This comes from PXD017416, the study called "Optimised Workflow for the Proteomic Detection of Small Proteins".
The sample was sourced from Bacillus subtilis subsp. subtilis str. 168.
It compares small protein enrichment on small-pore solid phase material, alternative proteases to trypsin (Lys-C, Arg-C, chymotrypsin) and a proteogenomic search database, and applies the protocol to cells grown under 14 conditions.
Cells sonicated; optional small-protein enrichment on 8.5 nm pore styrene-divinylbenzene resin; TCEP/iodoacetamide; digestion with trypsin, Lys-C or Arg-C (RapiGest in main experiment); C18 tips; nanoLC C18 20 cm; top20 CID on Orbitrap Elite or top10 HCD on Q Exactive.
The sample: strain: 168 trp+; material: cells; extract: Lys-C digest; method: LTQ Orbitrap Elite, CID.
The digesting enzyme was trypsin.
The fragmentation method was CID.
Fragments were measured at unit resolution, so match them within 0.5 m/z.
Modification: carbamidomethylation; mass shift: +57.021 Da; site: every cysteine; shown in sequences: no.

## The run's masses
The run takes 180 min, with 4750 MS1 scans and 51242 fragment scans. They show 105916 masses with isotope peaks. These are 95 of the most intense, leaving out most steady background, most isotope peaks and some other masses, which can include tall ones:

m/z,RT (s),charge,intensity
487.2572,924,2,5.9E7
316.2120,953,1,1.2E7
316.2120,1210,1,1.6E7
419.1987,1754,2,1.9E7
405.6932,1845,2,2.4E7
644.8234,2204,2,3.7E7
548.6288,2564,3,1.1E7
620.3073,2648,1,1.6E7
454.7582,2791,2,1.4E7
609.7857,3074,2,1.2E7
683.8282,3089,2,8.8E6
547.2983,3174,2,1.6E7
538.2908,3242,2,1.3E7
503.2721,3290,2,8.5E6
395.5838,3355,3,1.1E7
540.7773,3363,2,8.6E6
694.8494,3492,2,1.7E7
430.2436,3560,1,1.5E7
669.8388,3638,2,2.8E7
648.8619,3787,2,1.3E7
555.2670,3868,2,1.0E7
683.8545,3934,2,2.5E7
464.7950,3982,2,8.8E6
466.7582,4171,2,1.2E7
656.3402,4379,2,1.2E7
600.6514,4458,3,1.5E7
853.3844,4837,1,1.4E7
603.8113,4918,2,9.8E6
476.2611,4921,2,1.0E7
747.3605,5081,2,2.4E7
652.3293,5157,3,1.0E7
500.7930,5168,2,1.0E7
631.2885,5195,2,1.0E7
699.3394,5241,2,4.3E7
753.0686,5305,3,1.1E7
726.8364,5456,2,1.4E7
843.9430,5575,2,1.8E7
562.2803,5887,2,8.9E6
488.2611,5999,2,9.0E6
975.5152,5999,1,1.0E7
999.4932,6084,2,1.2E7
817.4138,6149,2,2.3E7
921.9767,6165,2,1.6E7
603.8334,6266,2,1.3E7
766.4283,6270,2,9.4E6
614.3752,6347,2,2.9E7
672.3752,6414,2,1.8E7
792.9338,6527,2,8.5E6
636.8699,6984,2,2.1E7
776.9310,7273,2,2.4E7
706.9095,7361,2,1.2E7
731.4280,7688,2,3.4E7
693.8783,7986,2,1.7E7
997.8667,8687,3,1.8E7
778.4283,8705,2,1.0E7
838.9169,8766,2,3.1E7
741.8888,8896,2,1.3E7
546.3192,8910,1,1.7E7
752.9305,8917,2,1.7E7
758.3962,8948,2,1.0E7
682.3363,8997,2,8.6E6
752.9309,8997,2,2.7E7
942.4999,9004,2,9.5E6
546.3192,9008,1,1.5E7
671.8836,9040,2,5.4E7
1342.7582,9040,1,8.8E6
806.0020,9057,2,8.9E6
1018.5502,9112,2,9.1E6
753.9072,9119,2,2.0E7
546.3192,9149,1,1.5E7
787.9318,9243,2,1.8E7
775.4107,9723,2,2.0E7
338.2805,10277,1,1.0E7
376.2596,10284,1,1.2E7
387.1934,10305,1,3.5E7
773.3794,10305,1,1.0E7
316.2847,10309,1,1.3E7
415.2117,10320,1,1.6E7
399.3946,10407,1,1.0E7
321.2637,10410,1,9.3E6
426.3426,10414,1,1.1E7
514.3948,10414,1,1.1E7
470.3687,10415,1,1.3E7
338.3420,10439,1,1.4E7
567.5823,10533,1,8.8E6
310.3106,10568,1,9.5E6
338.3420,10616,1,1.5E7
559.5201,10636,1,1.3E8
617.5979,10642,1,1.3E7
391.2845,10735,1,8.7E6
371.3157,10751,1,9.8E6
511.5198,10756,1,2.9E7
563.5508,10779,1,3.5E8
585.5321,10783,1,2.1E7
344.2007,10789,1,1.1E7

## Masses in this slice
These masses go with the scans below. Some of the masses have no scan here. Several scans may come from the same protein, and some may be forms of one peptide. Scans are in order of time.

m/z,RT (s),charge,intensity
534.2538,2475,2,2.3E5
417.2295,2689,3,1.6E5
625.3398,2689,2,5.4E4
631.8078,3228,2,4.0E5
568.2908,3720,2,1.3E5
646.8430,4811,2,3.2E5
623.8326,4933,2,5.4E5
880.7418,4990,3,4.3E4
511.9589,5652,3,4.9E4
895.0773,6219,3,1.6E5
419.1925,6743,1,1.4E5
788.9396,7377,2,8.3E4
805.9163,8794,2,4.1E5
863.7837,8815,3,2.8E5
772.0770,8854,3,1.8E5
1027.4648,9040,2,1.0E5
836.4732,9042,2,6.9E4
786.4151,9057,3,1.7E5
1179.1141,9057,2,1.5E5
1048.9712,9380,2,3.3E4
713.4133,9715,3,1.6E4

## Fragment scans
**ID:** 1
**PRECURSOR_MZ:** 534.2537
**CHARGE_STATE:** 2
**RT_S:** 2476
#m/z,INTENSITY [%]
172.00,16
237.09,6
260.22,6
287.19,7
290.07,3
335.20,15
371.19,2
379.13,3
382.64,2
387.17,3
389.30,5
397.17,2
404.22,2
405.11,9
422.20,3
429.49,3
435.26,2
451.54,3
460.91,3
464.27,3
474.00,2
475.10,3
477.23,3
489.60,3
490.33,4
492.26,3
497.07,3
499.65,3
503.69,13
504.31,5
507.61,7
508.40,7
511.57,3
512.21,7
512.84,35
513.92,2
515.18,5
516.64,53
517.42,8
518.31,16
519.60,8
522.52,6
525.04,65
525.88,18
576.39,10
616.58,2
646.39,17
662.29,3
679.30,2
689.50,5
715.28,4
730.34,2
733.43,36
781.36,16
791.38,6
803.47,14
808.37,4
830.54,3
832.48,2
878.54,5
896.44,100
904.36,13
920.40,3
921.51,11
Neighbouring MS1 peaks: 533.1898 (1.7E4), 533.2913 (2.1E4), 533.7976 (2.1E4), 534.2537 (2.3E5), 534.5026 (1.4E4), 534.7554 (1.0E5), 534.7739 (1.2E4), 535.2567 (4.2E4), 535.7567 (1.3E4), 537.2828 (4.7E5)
Fragment annotation:
260.22: y2 +LK
389.30: y3 +E
518.31: y4 +E
646.39: y5 +Q
733.43: y6 +S
896.44: y7 +Y
172.00: b1 +[Carbamyl]-Q
335.20: b2 +Y
422.20: b3 +S
679.30: b5 +QE
808.37: b6 +E
921.51: b7 +L
878.54: y7-H2O
404.22: b3-H2O
405.11: b3-NH3
662.29: b5-NH3
791.38: b6-NH3
904.36: b7-NH3
525.04: p-H2O++
Proposed peptide: [Carbamyl]-QYSQEELK
ID confidence: 0.80
Alternatives: something else (0.20)

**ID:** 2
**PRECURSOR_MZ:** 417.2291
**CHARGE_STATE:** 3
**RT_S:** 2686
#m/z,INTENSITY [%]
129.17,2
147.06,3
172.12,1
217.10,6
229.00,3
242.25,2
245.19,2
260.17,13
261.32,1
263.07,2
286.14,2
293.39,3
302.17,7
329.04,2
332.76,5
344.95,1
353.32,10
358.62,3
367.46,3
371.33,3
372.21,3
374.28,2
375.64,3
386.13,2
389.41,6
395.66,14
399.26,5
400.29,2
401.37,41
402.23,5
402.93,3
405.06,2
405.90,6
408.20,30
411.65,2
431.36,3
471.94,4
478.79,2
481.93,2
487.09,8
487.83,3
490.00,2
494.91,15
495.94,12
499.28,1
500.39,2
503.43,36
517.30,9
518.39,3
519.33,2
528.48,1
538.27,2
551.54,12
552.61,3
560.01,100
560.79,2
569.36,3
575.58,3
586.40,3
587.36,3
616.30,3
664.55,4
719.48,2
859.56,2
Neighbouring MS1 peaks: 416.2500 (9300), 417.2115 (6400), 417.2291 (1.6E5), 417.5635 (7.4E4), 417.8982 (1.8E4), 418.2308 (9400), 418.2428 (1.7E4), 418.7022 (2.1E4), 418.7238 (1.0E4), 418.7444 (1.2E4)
Fragment annotation:
147.06: y1 +K
260.17: y2 +I
389.41: y3 +E
517.30: y4 +Q
664.55: y5 +F
332.76: y5++
503.43: y8++ +RAN
560.01: y9++ +L
401.37: b3 +MLR
586.40: b5 +AN
367.46: b6++ +F
431.36: b7++ +Q
371.33: y3-H2O
402.23: b3 13C
518.39: y4 13C
Proposed peptide: MLRANFQEIK
ID confidence: 0.99
Alternatives: none close

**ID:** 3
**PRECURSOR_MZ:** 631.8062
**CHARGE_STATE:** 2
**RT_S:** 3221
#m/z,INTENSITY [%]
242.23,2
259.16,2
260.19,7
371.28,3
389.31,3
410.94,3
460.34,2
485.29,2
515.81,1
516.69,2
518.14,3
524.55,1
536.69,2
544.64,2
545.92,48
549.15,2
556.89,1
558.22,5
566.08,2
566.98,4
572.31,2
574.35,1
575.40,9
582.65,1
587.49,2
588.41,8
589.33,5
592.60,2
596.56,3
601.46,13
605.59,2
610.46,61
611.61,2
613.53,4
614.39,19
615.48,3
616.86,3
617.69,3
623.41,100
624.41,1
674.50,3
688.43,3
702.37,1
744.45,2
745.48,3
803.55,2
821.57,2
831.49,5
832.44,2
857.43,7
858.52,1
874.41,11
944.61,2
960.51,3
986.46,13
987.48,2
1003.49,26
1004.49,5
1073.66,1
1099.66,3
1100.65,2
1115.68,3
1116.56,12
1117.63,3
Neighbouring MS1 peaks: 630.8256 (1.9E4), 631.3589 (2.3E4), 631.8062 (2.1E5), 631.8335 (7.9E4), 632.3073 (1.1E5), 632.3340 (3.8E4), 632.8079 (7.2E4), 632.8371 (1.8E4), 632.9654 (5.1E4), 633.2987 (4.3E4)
Fragment annotation:
260.19: y2 +IK
389.31: y3 +E
575.40: y5 +GE
674.50: y6 +V
803.55: y7 +E
545.92: y9++ +MR
589.33: b4
688.43: b5 +V
745.48: b6 +G
874.41: b7 +E
1003.49: b8 +E
1116.56: b9 +I
371.28: y3-H2O
857.43: b7-NH3
986.46: b8-NH3
1099.66: b9-NH3
858.52: b7-NH3 13C
987.48: b8-NH3 13C
1004.49: b8 13C
1100.65: b9-NH3 13C
1117.63: b9 13C
Proposed peptide: [Carbamyl]-EMREVGEEIK
ID confidence: 0.90
Alternatives: none close

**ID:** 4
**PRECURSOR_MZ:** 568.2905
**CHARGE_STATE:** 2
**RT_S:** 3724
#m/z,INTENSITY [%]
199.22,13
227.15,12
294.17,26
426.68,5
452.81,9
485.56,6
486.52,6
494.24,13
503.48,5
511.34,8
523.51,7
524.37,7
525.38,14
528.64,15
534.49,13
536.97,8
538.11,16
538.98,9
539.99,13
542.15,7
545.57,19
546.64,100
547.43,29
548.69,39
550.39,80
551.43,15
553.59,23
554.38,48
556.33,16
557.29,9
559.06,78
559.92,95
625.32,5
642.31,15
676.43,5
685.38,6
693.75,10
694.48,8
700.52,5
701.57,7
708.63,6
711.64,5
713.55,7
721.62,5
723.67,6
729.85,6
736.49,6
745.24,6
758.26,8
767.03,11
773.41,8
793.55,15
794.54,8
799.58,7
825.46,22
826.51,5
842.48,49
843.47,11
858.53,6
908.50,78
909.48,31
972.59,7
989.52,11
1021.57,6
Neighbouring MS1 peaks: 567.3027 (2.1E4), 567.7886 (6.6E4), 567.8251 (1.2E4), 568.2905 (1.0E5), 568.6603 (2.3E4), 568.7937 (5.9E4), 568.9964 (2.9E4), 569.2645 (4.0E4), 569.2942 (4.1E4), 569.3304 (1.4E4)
Fragment annotation:
294.17: y2 +FK
494.24: y4 +AE
694.48: y6 +AE
642.31: b5
713.55: b6 +A
842.48: b7 +E
989.52: b8 +F
676.43: y6-H2O
625.32: b5-NH3
825.46: b7-NH3
685.38: a6
559.06: p-H2O++
826.51: b7-NH3 13C
843.47: b7 13C
Proposed peptide: [Carbamyl]-IREAEAEFK
ID confidence: 0.25
Alternatives: something else (0.75)

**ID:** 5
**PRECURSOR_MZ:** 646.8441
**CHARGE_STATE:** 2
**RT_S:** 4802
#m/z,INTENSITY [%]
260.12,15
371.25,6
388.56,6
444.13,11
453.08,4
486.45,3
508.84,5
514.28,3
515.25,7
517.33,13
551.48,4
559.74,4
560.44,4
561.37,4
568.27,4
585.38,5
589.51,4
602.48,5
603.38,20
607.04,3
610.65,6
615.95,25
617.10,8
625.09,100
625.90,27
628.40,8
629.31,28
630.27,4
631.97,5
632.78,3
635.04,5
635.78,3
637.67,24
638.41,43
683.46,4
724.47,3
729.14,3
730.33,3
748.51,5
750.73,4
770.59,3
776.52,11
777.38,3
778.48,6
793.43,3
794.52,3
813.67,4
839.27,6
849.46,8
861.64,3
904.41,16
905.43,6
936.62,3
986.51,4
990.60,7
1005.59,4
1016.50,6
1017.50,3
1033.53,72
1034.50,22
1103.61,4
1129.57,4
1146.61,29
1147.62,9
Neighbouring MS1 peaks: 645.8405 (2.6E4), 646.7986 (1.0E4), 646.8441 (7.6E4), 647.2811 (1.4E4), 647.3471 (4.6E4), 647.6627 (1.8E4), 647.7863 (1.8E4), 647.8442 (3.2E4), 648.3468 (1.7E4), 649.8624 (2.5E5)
Compared with scan 2, the neutral mass is about 43.01 Da heavier. Recurring here: scan 2's y4. Shifted by that mass: that scan's b3 to 444.13, b5 to 629.31.
Fragment annotation:
517.33: y4
778.48: y6 +NF
849.46: y7 +A
1005.59: y8 +R
444.13: b3 +[Carbamyl]-MLR
515.25: b4 +A
629.31: b5 +N
776.52: b6 +F
904.41: b7 +Q
1033.53: b8 +E
1146.61: b9 +I
371.25: y3-H2O
1016.50: b8-NH3
1129.57: b9-NH3
260.12: a2 or y2
637.67: p-H2O++
630.27: b5 13C
777.38: b6 13C
905.43: b7 13C
1017.50: b8-NH3 13C
1034.50: b8 13C
1147.62: b9 13C
Proposed peptide: [Carbamyl]-MLRANFQEIK
ID confidence: 0.90
Alternatives: none close

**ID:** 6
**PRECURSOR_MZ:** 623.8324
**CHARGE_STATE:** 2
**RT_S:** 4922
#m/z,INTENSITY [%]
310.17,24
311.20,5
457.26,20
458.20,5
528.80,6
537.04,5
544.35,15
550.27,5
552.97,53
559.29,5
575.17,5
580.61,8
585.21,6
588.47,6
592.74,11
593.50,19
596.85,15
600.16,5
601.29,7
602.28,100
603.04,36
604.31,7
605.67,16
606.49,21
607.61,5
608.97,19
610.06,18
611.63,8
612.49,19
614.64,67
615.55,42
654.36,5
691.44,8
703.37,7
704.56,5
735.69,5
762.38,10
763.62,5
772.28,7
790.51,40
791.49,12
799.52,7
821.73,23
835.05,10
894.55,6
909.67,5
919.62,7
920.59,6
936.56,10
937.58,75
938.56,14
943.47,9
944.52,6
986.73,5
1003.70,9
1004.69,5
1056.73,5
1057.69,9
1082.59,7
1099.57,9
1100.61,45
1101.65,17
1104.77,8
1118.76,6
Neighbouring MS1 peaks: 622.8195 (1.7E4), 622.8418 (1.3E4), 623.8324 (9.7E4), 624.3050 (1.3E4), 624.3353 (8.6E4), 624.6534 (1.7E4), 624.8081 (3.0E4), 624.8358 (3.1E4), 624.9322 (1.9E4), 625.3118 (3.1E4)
Fragment annotation:
310.17: y2 +YK
457.26: y3 +F
703.37: y5 +FV
1003.70: y8 +GSR
1104.77: y9 +T
552.97: y9++
544.35: b5
691.44: b6 +F
790.51: b7 +V
937.58: b8 +F
1100.61: b9 +Y
919.62: b8-H2O
1082.59: b9-H2O
614.64: p-H2O++
458.20: y3 13C
791.49: b7 13C
938.56: b8 13C
1004.69: y8 13C
1101.65: b9 13C
Proposed peptide: [Carbamyl]-VTGSRFVFYK
ID confidence: 0.90
Alternatives: none close

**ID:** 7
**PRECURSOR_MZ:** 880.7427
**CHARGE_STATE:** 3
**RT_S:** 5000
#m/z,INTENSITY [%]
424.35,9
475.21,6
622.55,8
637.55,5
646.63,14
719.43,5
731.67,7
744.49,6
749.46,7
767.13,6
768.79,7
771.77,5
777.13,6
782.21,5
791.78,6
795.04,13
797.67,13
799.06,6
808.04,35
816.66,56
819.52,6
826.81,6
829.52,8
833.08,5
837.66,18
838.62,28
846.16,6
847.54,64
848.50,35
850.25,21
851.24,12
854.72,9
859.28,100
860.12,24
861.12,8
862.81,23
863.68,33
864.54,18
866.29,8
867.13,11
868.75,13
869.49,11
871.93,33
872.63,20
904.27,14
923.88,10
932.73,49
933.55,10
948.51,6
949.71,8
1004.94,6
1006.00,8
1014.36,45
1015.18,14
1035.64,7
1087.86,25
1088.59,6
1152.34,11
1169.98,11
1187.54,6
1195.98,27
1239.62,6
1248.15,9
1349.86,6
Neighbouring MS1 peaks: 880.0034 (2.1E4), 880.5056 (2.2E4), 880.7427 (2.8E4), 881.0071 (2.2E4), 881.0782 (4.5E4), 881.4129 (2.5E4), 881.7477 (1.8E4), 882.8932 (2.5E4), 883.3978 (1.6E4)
Fragment annotation:
475.21: y4
847.54: y7 +PQF
424.35: y7++
948.51: y8 +T
1035.64: y9 +S
646.63: y12++ +AAN
782.21: y14++ +RD
904.27: y16++ +PF
932.73: y17++ +G
1014.36: y18++ +Y
1087.86: y19++ +F
1152.34: y20++ +E
1195.98: y21++ +S
797.67: y21+++
777.13: b6
1169.98: b21++
829.52: y7-H2O
1004.94: y18-H2O++
848.50: y7 13C
Proposed peptide: YSSEFYGPFRDAANSTPQFGDRK
ID confidence: 0.99
Alternatives: none close

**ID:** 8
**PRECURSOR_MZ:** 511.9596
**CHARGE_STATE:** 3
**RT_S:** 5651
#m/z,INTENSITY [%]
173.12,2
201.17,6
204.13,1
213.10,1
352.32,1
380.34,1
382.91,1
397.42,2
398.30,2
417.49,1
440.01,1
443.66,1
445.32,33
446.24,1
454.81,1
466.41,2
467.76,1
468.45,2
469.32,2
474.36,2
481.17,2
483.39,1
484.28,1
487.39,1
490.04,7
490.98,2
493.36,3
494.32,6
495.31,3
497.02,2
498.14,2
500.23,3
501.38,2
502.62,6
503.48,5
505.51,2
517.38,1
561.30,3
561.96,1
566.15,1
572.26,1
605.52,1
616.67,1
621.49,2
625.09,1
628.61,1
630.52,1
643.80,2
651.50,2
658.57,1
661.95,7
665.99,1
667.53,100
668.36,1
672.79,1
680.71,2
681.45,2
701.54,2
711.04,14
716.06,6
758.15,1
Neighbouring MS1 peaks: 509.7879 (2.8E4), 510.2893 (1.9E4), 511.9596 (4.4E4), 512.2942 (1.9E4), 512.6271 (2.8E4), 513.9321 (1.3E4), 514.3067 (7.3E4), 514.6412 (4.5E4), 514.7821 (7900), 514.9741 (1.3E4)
Fragment annotation:
701.54: y7
667.53: y13++
445.32: y13+++
711.04: y14++ +S
201.17: b2 +IS
Proposed peptide: ISPDAHVIALAIEGK
ID confidence: 0.99
Alternatives: none close

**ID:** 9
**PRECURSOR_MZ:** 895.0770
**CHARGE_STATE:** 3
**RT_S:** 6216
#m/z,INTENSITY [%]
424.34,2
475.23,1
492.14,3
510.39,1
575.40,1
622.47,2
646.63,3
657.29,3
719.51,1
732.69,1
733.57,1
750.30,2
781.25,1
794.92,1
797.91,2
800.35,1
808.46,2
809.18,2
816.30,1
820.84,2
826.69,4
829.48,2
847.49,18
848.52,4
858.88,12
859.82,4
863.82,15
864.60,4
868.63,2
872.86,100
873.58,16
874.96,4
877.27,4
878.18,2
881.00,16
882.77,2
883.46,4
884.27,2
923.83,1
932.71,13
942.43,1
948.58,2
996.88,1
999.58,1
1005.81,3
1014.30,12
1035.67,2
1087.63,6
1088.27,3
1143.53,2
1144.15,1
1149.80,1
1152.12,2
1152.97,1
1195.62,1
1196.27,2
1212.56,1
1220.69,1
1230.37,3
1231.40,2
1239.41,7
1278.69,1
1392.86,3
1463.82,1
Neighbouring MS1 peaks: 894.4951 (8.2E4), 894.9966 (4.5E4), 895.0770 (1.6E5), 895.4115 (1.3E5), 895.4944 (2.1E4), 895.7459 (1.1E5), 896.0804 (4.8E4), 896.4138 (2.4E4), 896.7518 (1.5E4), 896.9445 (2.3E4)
Compared with scan 7, the neutral mass is about 43.00 Da heavier. Shared peaks include that scan's y7, y7++, y9, y12++, y17++, y18++, y19++ and y20++.
Fragment annotation:
847.49: y7
424.34: y7++
1035.67: y9 +ST
646.63: y12++ +AAN
932.71: y17++
1014.30: y18++ +Y
1087.63: y19++ +F
1152.12: y20++ +E
1239.41: y22++ +SS
826.69: y22+++
657.29: b5
877.27: b7 +YG
1392.86: b11
829.48: y7-H2O
492.14: b4-H2O
848.52: y7 13C
878.18: b7 13C
Proposed peptide: [Carbamyl]-YSSEFYGPFRDAANSTPQFGDRK
ID confidence: 0.90
Alternatives: none close

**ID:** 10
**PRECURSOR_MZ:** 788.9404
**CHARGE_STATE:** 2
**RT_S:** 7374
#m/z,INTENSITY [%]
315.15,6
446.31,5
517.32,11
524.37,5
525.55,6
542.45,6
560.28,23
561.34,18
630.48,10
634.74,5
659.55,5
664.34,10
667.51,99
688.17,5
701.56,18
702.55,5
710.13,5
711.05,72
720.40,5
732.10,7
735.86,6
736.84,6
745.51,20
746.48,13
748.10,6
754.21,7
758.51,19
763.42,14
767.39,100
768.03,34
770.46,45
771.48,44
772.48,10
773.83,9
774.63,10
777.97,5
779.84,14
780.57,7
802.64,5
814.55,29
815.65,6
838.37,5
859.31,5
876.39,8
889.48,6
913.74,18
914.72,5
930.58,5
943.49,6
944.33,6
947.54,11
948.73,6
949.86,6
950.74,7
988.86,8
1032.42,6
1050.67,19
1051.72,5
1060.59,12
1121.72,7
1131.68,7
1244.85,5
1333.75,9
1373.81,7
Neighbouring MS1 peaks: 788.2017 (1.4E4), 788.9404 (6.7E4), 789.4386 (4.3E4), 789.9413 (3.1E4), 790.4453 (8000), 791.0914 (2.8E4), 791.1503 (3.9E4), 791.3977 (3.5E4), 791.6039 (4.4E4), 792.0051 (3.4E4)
Relative to scan 8, the neutral mass is about 43.01 Da heavier. The peaks in common include that scan's y7, y13++ and y14++.
Fragment annotation:
446.31: y4
517.32: y5 +A
630.48: y6 +L
701.56: y7 +A
814.55: y8 +I
913.74: y9 +V
1050.67: y10 +H
1121.72: y11 +A
1333.75: y13 +PD
667.51: y13++
711.05: y14++ +S
664.34: b6
763.42: b7 +V
876.39: b8 +I
947.54: b9 +A
1060.59: b10 +L
1131.68: b11 +A
1244.85: b12 +I
1373.81: b13 +E
315.15: y3-H2O
745.51: b7-H2O
779.84: p-H2O++
702.55: y7 13C
815.65: y8 13C
914.72: y9 13C
948.73: b9 13C
1051.72: y10 13C
Proposed peptide: [Carbamyl]-ISPDAHVIALAIEGK
ID confidence: 0.85
Alternatives: something else (0.15)

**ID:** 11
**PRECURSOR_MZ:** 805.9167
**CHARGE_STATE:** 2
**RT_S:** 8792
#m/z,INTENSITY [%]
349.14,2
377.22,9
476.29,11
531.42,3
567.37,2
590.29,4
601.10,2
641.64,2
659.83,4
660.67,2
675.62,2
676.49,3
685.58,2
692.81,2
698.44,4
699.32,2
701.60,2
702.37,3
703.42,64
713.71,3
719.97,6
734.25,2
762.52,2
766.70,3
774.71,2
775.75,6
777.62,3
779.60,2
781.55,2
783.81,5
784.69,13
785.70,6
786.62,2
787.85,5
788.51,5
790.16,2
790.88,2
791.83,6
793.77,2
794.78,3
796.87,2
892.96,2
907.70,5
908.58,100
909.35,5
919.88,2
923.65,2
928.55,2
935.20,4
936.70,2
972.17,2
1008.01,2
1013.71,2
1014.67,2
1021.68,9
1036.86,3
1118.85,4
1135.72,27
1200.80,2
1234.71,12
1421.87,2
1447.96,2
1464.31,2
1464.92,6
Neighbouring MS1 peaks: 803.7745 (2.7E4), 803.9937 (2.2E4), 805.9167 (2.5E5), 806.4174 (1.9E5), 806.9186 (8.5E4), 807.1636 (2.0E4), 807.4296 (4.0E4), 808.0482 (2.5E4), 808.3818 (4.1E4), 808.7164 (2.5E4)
Fragment annotation:
567.37: y5
698.44: y6 +M
908.58: y8 +PI
1021.68: y9 +I
1135.72: y10 +N
1234.71: y11 +V
719.97: y13++ +GF
377.22: b3 +[Carbamyl]-EGF
476.29: b4 +V
590.29: b5 +N
703.42: b6 +I
1464.92: b13
1421.87: y13-NH3
349.14: a3
699.32: y6 13C
Proposed peptide: [Carbamyl]-EGFVNIPIMSYAVK
ID confidence: 0.90
Alternatives: none close

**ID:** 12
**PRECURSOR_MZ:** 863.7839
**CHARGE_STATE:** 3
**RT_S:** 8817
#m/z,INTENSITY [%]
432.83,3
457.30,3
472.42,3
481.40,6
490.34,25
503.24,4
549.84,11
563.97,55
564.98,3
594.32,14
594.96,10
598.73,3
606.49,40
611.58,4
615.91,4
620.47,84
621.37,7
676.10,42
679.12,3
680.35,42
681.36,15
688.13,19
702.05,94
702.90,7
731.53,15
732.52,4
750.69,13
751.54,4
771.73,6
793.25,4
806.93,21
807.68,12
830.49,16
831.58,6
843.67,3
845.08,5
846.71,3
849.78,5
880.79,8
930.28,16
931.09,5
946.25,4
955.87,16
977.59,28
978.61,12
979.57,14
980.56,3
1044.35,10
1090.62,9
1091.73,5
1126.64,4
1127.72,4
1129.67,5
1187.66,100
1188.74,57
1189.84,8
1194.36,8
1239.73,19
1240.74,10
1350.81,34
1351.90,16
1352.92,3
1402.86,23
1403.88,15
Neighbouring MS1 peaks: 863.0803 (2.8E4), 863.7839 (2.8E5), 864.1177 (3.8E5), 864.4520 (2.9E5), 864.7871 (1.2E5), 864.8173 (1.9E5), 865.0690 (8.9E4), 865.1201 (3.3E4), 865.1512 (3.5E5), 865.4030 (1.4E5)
Fragment annotation:
503.24: y5
731.53: y7 +VE
830.49: y8 +V
977.59: y9 +F
1090.62: y10 +I
1187.66: y11 +P
594.32: y11++
1350.81: y12 +Y
676.10: y12++
955.87: y17++
680.35: b5
432.83: b7++ +PS
979.57: b8 +D
490.34: b8++
1126.64: b9 +F
563.97: b9++
1239.73: b10 +I
1402.86: b11 +Y
702.05: b11++
750.69: b12++ +P
806.93: b13++ +I
930.28: b15++ +FV
1044.35: b17++ +VE
620.47: b10++ or b15+++
681.36: b5 13C
831.58: y8 13C
978.61: y9 13C
980.56: b8 13C
1091.73: y10 13C
1127.72: b9 13C
1188.74: y11 13C
1240.74: b10 13C
1351.90: y12 13C
1403.88: b11 13C
Proposed peptide: [Carbamyl]-ETRLHPSDFIYPIFVVEGLEGK
ID confidence: 0.80
Alternatives: something else (0.20)

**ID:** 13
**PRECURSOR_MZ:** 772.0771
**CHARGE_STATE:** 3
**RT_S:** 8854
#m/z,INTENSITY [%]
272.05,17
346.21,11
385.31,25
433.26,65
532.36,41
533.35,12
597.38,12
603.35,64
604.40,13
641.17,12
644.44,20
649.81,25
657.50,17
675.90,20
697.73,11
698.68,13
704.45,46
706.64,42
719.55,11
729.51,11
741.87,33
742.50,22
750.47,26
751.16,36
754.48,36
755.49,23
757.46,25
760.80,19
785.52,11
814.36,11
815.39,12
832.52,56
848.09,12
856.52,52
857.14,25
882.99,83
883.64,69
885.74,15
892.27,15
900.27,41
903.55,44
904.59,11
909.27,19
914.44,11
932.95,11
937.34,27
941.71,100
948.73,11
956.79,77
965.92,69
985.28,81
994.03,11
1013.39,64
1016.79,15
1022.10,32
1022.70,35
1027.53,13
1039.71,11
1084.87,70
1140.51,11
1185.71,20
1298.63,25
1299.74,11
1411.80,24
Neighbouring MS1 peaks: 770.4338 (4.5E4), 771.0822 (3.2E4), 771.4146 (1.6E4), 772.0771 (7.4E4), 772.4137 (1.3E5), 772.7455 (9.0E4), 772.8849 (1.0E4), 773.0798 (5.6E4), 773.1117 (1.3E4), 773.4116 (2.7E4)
Fragment annotation:
346.21: y3 +QAK
433.26: y4 +S
532.36: y5 +V
603.35: y6 +A
704.45: y7 +T
832.52: y8 +Q
903.55: y9 +A
909.27: y17++
965.92: y18++ +L
1022.10: y19++ +I
272.05: b3 +DGV
385.31: b4 +I
1185.71: b11
1298.63: b12 +L
649.81: b12++
1411.80: b13 +L
706.64: b13++
741.87: b14++ +A
892.27: b17++ +QTA
941.71: b18++ +V
985.28: b19++ +S
1084.87: b21++ +QA
785.52: y15-H2O++
882.99: b17-H2O++
856.52: b16++ or b8
533.35: y5 13C
604.40: y6 13C
904.59: y9 13C
1299.74: b12 13C
Proposed peptide: DGVILNDESLELLAQTAVSQAK
ID confidence: 0.99
Alternatives: none close

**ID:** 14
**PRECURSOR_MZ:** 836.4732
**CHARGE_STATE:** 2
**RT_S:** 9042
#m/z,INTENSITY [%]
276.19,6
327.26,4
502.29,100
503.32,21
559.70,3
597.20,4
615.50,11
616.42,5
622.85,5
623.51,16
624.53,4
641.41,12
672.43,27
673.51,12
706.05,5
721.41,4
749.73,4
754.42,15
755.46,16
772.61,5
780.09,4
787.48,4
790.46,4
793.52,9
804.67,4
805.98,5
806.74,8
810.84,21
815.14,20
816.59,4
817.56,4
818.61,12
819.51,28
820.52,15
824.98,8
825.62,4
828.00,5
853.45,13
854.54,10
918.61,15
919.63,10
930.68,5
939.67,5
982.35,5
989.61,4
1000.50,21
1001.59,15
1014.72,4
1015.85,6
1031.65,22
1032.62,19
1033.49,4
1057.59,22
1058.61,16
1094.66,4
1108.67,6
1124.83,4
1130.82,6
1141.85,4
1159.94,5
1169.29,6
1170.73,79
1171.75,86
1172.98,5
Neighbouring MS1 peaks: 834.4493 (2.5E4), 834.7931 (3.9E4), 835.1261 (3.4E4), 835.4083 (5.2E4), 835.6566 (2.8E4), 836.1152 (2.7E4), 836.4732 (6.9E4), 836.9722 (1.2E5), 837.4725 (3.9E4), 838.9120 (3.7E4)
Fragment annotation:
276.19: y2 +EK
502.29: y4 +PE
615.50: y5 +I
672.43: y6 +G
819.51: y7 +F
918.61: y8 +V
1031.65: y9 +I
1130.82: y10 +V
327.26: b3 +[Carbamyl]-LGI
641.41: b6 +QSV
754.42: b7 +I
853.45: b8 +V
1000.50: b9 +F
1057.59: b10 +G
1170.73: b11 +I
623.51: b6-H2O
825.62: a8
503.32: y4 13C
616.42: y5 13C
624.53: b6-H2O 13C
673.51: y6 13C
820.52: y7 13C
919.63: y8 13C
1001.59: b9 13C
1058.61: b10 13C
Proposed peptide: [Carbamyl]-LGIQSVIVFGIPEEK
ID confidence: 0.90
Alternatives: none close

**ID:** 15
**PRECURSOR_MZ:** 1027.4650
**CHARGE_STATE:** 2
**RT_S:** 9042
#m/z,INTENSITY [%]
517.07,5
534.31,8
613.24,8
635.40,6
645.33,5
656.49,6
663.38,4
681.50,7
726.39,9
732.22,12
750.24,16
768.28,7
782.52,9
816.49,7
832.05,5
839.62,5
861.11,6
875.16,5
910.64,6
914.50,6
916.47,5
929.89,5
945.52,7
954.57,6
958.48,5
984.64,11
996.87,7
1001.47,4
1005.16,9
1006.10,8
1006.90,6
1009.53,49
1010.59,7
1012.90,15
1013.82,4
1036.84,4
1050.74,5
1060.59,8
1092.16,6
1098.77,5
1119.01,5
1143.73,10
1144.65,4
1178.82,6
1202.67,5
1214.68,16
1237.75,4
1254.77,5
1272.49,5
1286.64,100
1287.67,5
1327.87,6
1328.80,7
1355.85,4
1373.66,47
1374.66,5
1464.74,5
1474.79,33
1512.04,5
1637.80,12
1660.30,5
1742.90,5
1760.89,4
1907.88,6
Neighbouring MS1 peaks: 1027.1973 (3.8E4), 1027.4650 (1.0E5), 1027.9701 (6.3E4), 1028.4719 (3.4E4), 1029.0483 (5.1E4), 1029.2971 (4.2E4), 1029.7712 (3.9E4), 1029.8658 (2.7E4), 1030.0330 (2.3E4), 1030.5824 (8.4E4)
Fragment annotation:
635.40: y5
782.52: y6 +F
945.52: y7 +Y
1060.59: y8 +D
1286.64: y10 +PE
1373.66: y11 +S
1474.79: y12 +T
1637.80: y13 +Y
768.28: b7
1272.49: b11
1760.89: b15
1907.88: b16 +F
663.38: b6-H2O
750.24: b7-H2O
1742.90: b15-H2O
1287.67: y10 13C
1374.66: y11 13C
Proposed peptide: ADETYTSPEDYFLDIFK
ID confidence: 0.99
Alternatives: none close

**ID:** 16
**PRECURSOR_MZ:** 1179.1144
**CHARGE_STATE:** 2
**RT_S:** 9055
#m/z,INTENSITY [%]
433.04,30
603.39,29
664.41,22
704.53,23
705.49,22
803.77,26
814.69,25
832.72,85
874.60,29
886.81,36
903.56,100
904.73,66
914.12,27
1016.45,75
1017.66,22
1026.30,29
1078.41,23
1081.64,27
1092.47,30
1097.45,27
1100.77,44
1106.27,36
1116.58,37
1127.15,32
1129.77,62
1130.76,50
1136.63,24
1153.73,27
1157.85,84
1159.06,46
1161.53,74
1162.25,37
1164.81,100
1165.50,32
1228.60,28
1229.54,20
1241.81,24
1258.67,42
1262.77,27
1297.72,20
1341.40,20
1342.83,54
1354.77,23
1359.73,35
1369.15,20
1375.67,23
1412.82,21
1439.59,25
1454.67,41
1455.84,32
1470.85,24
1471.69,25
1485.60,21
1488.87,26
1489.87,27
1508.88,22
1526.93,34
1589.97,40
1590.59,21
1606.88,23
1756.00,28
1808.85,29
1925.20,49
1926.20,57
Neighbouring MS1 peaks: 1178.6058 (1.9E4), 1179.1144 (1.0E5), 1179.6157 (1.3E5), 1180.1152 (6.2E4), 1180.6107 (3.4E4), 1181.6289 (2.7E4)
Fragment annotation:
433.04: y4
603.39: y6 +AV
704.53: y7 +T
832.72: y8 +Q
903.56: y9 +A
1016.45: y10 +L
1129.77: y11 +L
1258.67: y12 +E
1228.60: b11
1454.67: b13 +LL
1925.20: b18
1241.81: y12-NH3
1354.77: y13-NH3
1081.64: b10-H2O
1508.88: b14-NH3
1808.85: b17-NH3
904.73: y9 13C
1130.76: y11 13C
1229.54: b11 13C
1455.84: b13 13C
1926.20: b18 13C
Proposed peptide: [Carbamyl]-DGVILNDESLELLAQTAVSQAK
ID confidence: 0.30
Alternatives: something else (0.70)

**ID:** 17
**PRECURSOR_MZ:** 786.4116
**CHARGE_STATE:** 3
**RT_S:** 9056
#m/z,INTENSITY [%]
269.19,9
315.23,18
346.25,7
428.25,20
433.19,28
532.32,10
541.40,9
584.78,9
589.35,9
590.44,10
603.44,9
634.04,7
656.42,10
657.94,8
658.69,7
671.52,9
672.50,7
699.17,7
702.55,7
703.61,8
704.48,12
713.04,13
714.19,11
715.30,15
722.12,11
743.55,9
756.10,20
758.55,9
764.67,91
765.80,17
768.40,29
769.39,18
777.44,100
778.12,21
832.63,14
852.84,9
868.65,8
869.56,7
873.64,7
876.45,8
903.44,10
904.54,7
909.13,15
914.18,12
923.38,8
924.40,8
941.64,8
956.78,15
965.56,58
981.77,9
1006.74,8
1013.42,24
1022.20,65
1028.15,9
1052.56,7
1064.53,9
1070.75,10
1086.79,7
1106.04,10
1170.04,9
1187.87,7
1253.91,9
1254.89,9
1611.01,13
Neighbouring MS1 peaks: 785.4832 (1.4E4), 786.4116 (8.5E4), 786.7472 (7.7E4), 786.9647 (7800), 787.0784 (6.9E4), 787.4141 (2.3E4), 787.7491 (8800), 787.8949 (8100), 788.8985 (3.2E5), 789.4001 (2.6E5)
Fragment annotation:
346.25: y3 +QAK
433.19: y4 +S
532.32: y5 +V
603.44: y6 +A
704.48: y7 +T
832.63: y8 +Q
903.44: y9 +A
909.13: y17++
965.56: y18++ +L
1022.20: y19++ +I
315.23: b3 +[Carbamyl]-DGV
428.25: b4 +I
541.40: b5 +L
671.52: b12++
1006.74: b19++
1070.75: b20++ +Q
1106.04: b21++ +A
956.78: y18-H2O++
Proposed peptide: [Carbamyl]-DGVILNDESLELLAQTAVSQAK
ID confidence: 0.35
Alternatives: something else (0.65)

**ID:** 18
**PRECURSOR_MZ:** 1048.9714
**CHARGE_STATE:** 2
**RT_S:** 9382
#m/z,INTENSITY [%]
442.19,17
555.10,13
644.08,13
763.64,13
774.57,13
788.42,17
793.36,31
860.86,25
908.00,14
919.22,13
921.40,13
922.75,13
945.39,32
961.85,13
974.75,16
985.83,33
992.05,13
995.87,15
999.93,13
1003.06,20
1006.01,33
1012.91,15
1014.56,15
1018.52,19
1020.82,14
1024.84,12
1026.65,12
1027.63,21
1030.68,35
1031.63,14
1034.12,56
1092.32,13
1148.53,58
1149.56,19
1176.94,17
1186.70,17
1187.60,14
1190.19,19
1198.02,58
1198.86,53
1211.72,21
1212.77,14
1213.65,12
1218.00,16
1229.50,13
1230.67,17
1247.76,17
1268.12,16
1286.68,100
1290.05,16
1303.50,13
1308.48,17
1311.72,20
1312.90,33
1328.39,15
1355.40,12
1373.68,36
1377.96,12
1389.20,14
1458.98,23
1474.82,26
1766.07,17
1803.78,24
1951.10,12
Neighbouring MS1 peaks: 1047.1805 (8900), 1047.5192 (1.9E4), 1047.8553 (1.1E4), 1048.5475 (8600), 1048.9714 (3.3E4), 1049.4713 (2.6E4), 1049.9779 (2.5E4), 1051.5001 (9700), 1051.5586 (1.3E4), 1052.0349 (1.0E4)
Against scan 15, this peptide measures about 43.01 Da heavier. Shared peaks include that scan's y7, y10, y11 and y12. Shifted by that mass: scan 15's b15 to 1803.78.
Fragment annotation:
945.39: y7
1286.68: y10 +PED
644.08: y10++
1373.68: y11 +S
1474.82: y12 +T
992.05: y16++
1803.78: b15
442.19: b4-H2O
793.36: b7-H2O
Proposed peptide: [Carbamyl]-ADETYTSPEDYFLDIFK
ID confidence: 0.80
Alternatives: something else (0.20)

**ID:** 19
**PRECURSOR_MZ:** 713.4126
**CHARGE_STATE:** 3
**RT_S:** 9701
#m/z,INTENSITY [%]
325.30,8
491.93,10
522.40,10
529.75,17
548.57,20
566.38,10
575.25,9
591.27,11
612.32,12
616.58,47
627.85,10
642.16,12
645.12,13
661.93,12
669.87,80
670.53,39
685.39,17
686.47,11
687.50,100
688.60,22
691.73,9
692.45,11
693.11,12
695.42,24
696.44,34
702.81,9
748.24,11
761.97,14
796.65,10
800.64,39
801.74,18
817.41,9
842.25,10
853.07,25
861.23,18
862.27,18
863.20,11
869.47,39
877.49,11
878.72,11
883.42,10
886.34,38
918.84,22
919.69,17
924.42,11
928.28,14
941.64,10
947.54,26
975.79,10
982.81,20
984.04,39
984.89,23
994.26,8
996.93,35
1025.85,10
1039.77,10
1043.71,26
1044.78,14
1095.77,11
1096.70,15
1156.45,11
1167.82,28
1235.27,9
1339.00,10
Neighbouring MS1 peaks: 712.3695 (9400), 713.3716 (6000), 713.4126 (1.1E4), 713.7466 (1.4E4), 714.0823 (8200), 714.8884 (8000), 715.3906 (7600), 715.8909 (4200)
Fragment annotation:
616.58: y6
687.50: y7 +A
800.64: y8 +I
1043.71: y10 +NE
522.40: y10++
886.34: y16++
984.04: y18++ +PV
612.32: b5
869.47: b7 +QE
982.81: b8 +L
491.93: b8++
1095.77: b9 +L
548.57: b9++
1339.00: b11 +NE
669.87: b11++
761.97: b13++ +IA
862.27: b15++ +SL
918.84: b16++ +L
996.93: b18++ +GV
796.65: b14-H2O++
853.07: b15-H2O++
688.60: y7 13C
801.74: y8 13C
1044.78: y10 13C
Proposed peptide: [Carbamyl]-KPVPFQELLNEIASLLGVK
ID confidence: 0.65
Alternatives: K[Carbamyl]PVPFQELLNEIASLLGVK (0.20); something else (0.15)
Same sequence; the site is what is uncertain.

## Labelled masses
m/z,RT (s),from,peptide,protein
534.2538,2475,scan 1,[Carbamyl]-QYSQEELK (uncertain),"rpoE, if the peptide is right"
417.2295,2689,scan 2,MLRANFQEIK,serS
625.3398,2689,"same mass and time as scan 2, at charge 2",MLRANFQEIK,serS
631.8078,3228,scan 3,[Carbamyl]-EMREVGEEIK,serS
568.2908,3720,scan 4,[Carbamyl]-IREAEAEFK (only a guess),"yjiC, if the peptide is right"
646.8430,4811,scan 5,[Carbamyl]-MLRANFQEIK,serS
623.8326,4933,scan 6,[Carbamyl]-VTGSRFVFYK,serS
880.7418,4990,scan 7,YSSEFYGPFRDAANSTPQFGDRK,hemB
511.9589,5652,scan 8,ISPDAHVIALAIEGK,rlmH
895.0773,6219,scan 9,[Carbamyl]-YSSEFYGPFRDAANSTPQFGDRK,hemB
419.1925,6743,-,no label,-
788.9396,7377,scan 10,[Carbamyl]-ISPDAHVIALAIEGK,rlmH
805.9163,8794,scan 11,[Carbamyl]-EGFVNIPIMSYAVK,hemB
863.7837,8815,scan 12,[Carbamyl]-ETRLHPSDFIYPIFVVEGLEGK (uncertain),"hemB, if the peptide is right"
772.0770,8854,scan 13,DGVILNDESLELLAQTAVSQAK,hemB
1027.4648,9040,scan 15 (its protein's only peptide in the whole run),ADETYTSPEDYFLDIFK,bacB (rests on one peptide)
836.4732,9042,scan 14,[Carbamyl]-LGIQSVIVFGIPEEK,hemB
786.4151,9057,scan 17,[Carbamyl]-DGVILNDESLELLAQTAVSQAK (only a guess),"hemB, if the peptide is right"
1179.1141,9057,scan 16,[Carbamyl]-DGVILNDESLELLAQTAVSQAK (only a guess),"hemB, if the peptide is right"
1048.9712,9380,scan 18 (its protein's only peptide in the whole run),[Carbamyl]-ADETYTSPEDYFLDIFK (uncertain),"bacB, if the peptide is right (rests on one peptide)"
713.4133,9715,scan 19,[Carbamyl]-KPVPFQELLNEIASLLGVK (site uncertain),rpoE

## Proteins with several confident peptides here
- Scans 2, 3, 5 and 6: 3 peptides of Serine--tRNA ligase (serS, P37464). These scans cover residues 6-15, 75-84 and 158-167 of its 425 residues.
- Scans 7, 9, 11, 13 and 14: 4 peptides of Delta-aminolevulinic acid dehydratase (hemB, P30950). These scans cover residues 71-85, 135-156 and 182-218 of its 324 residues. Scans 12, 16 and 17 may belong here too.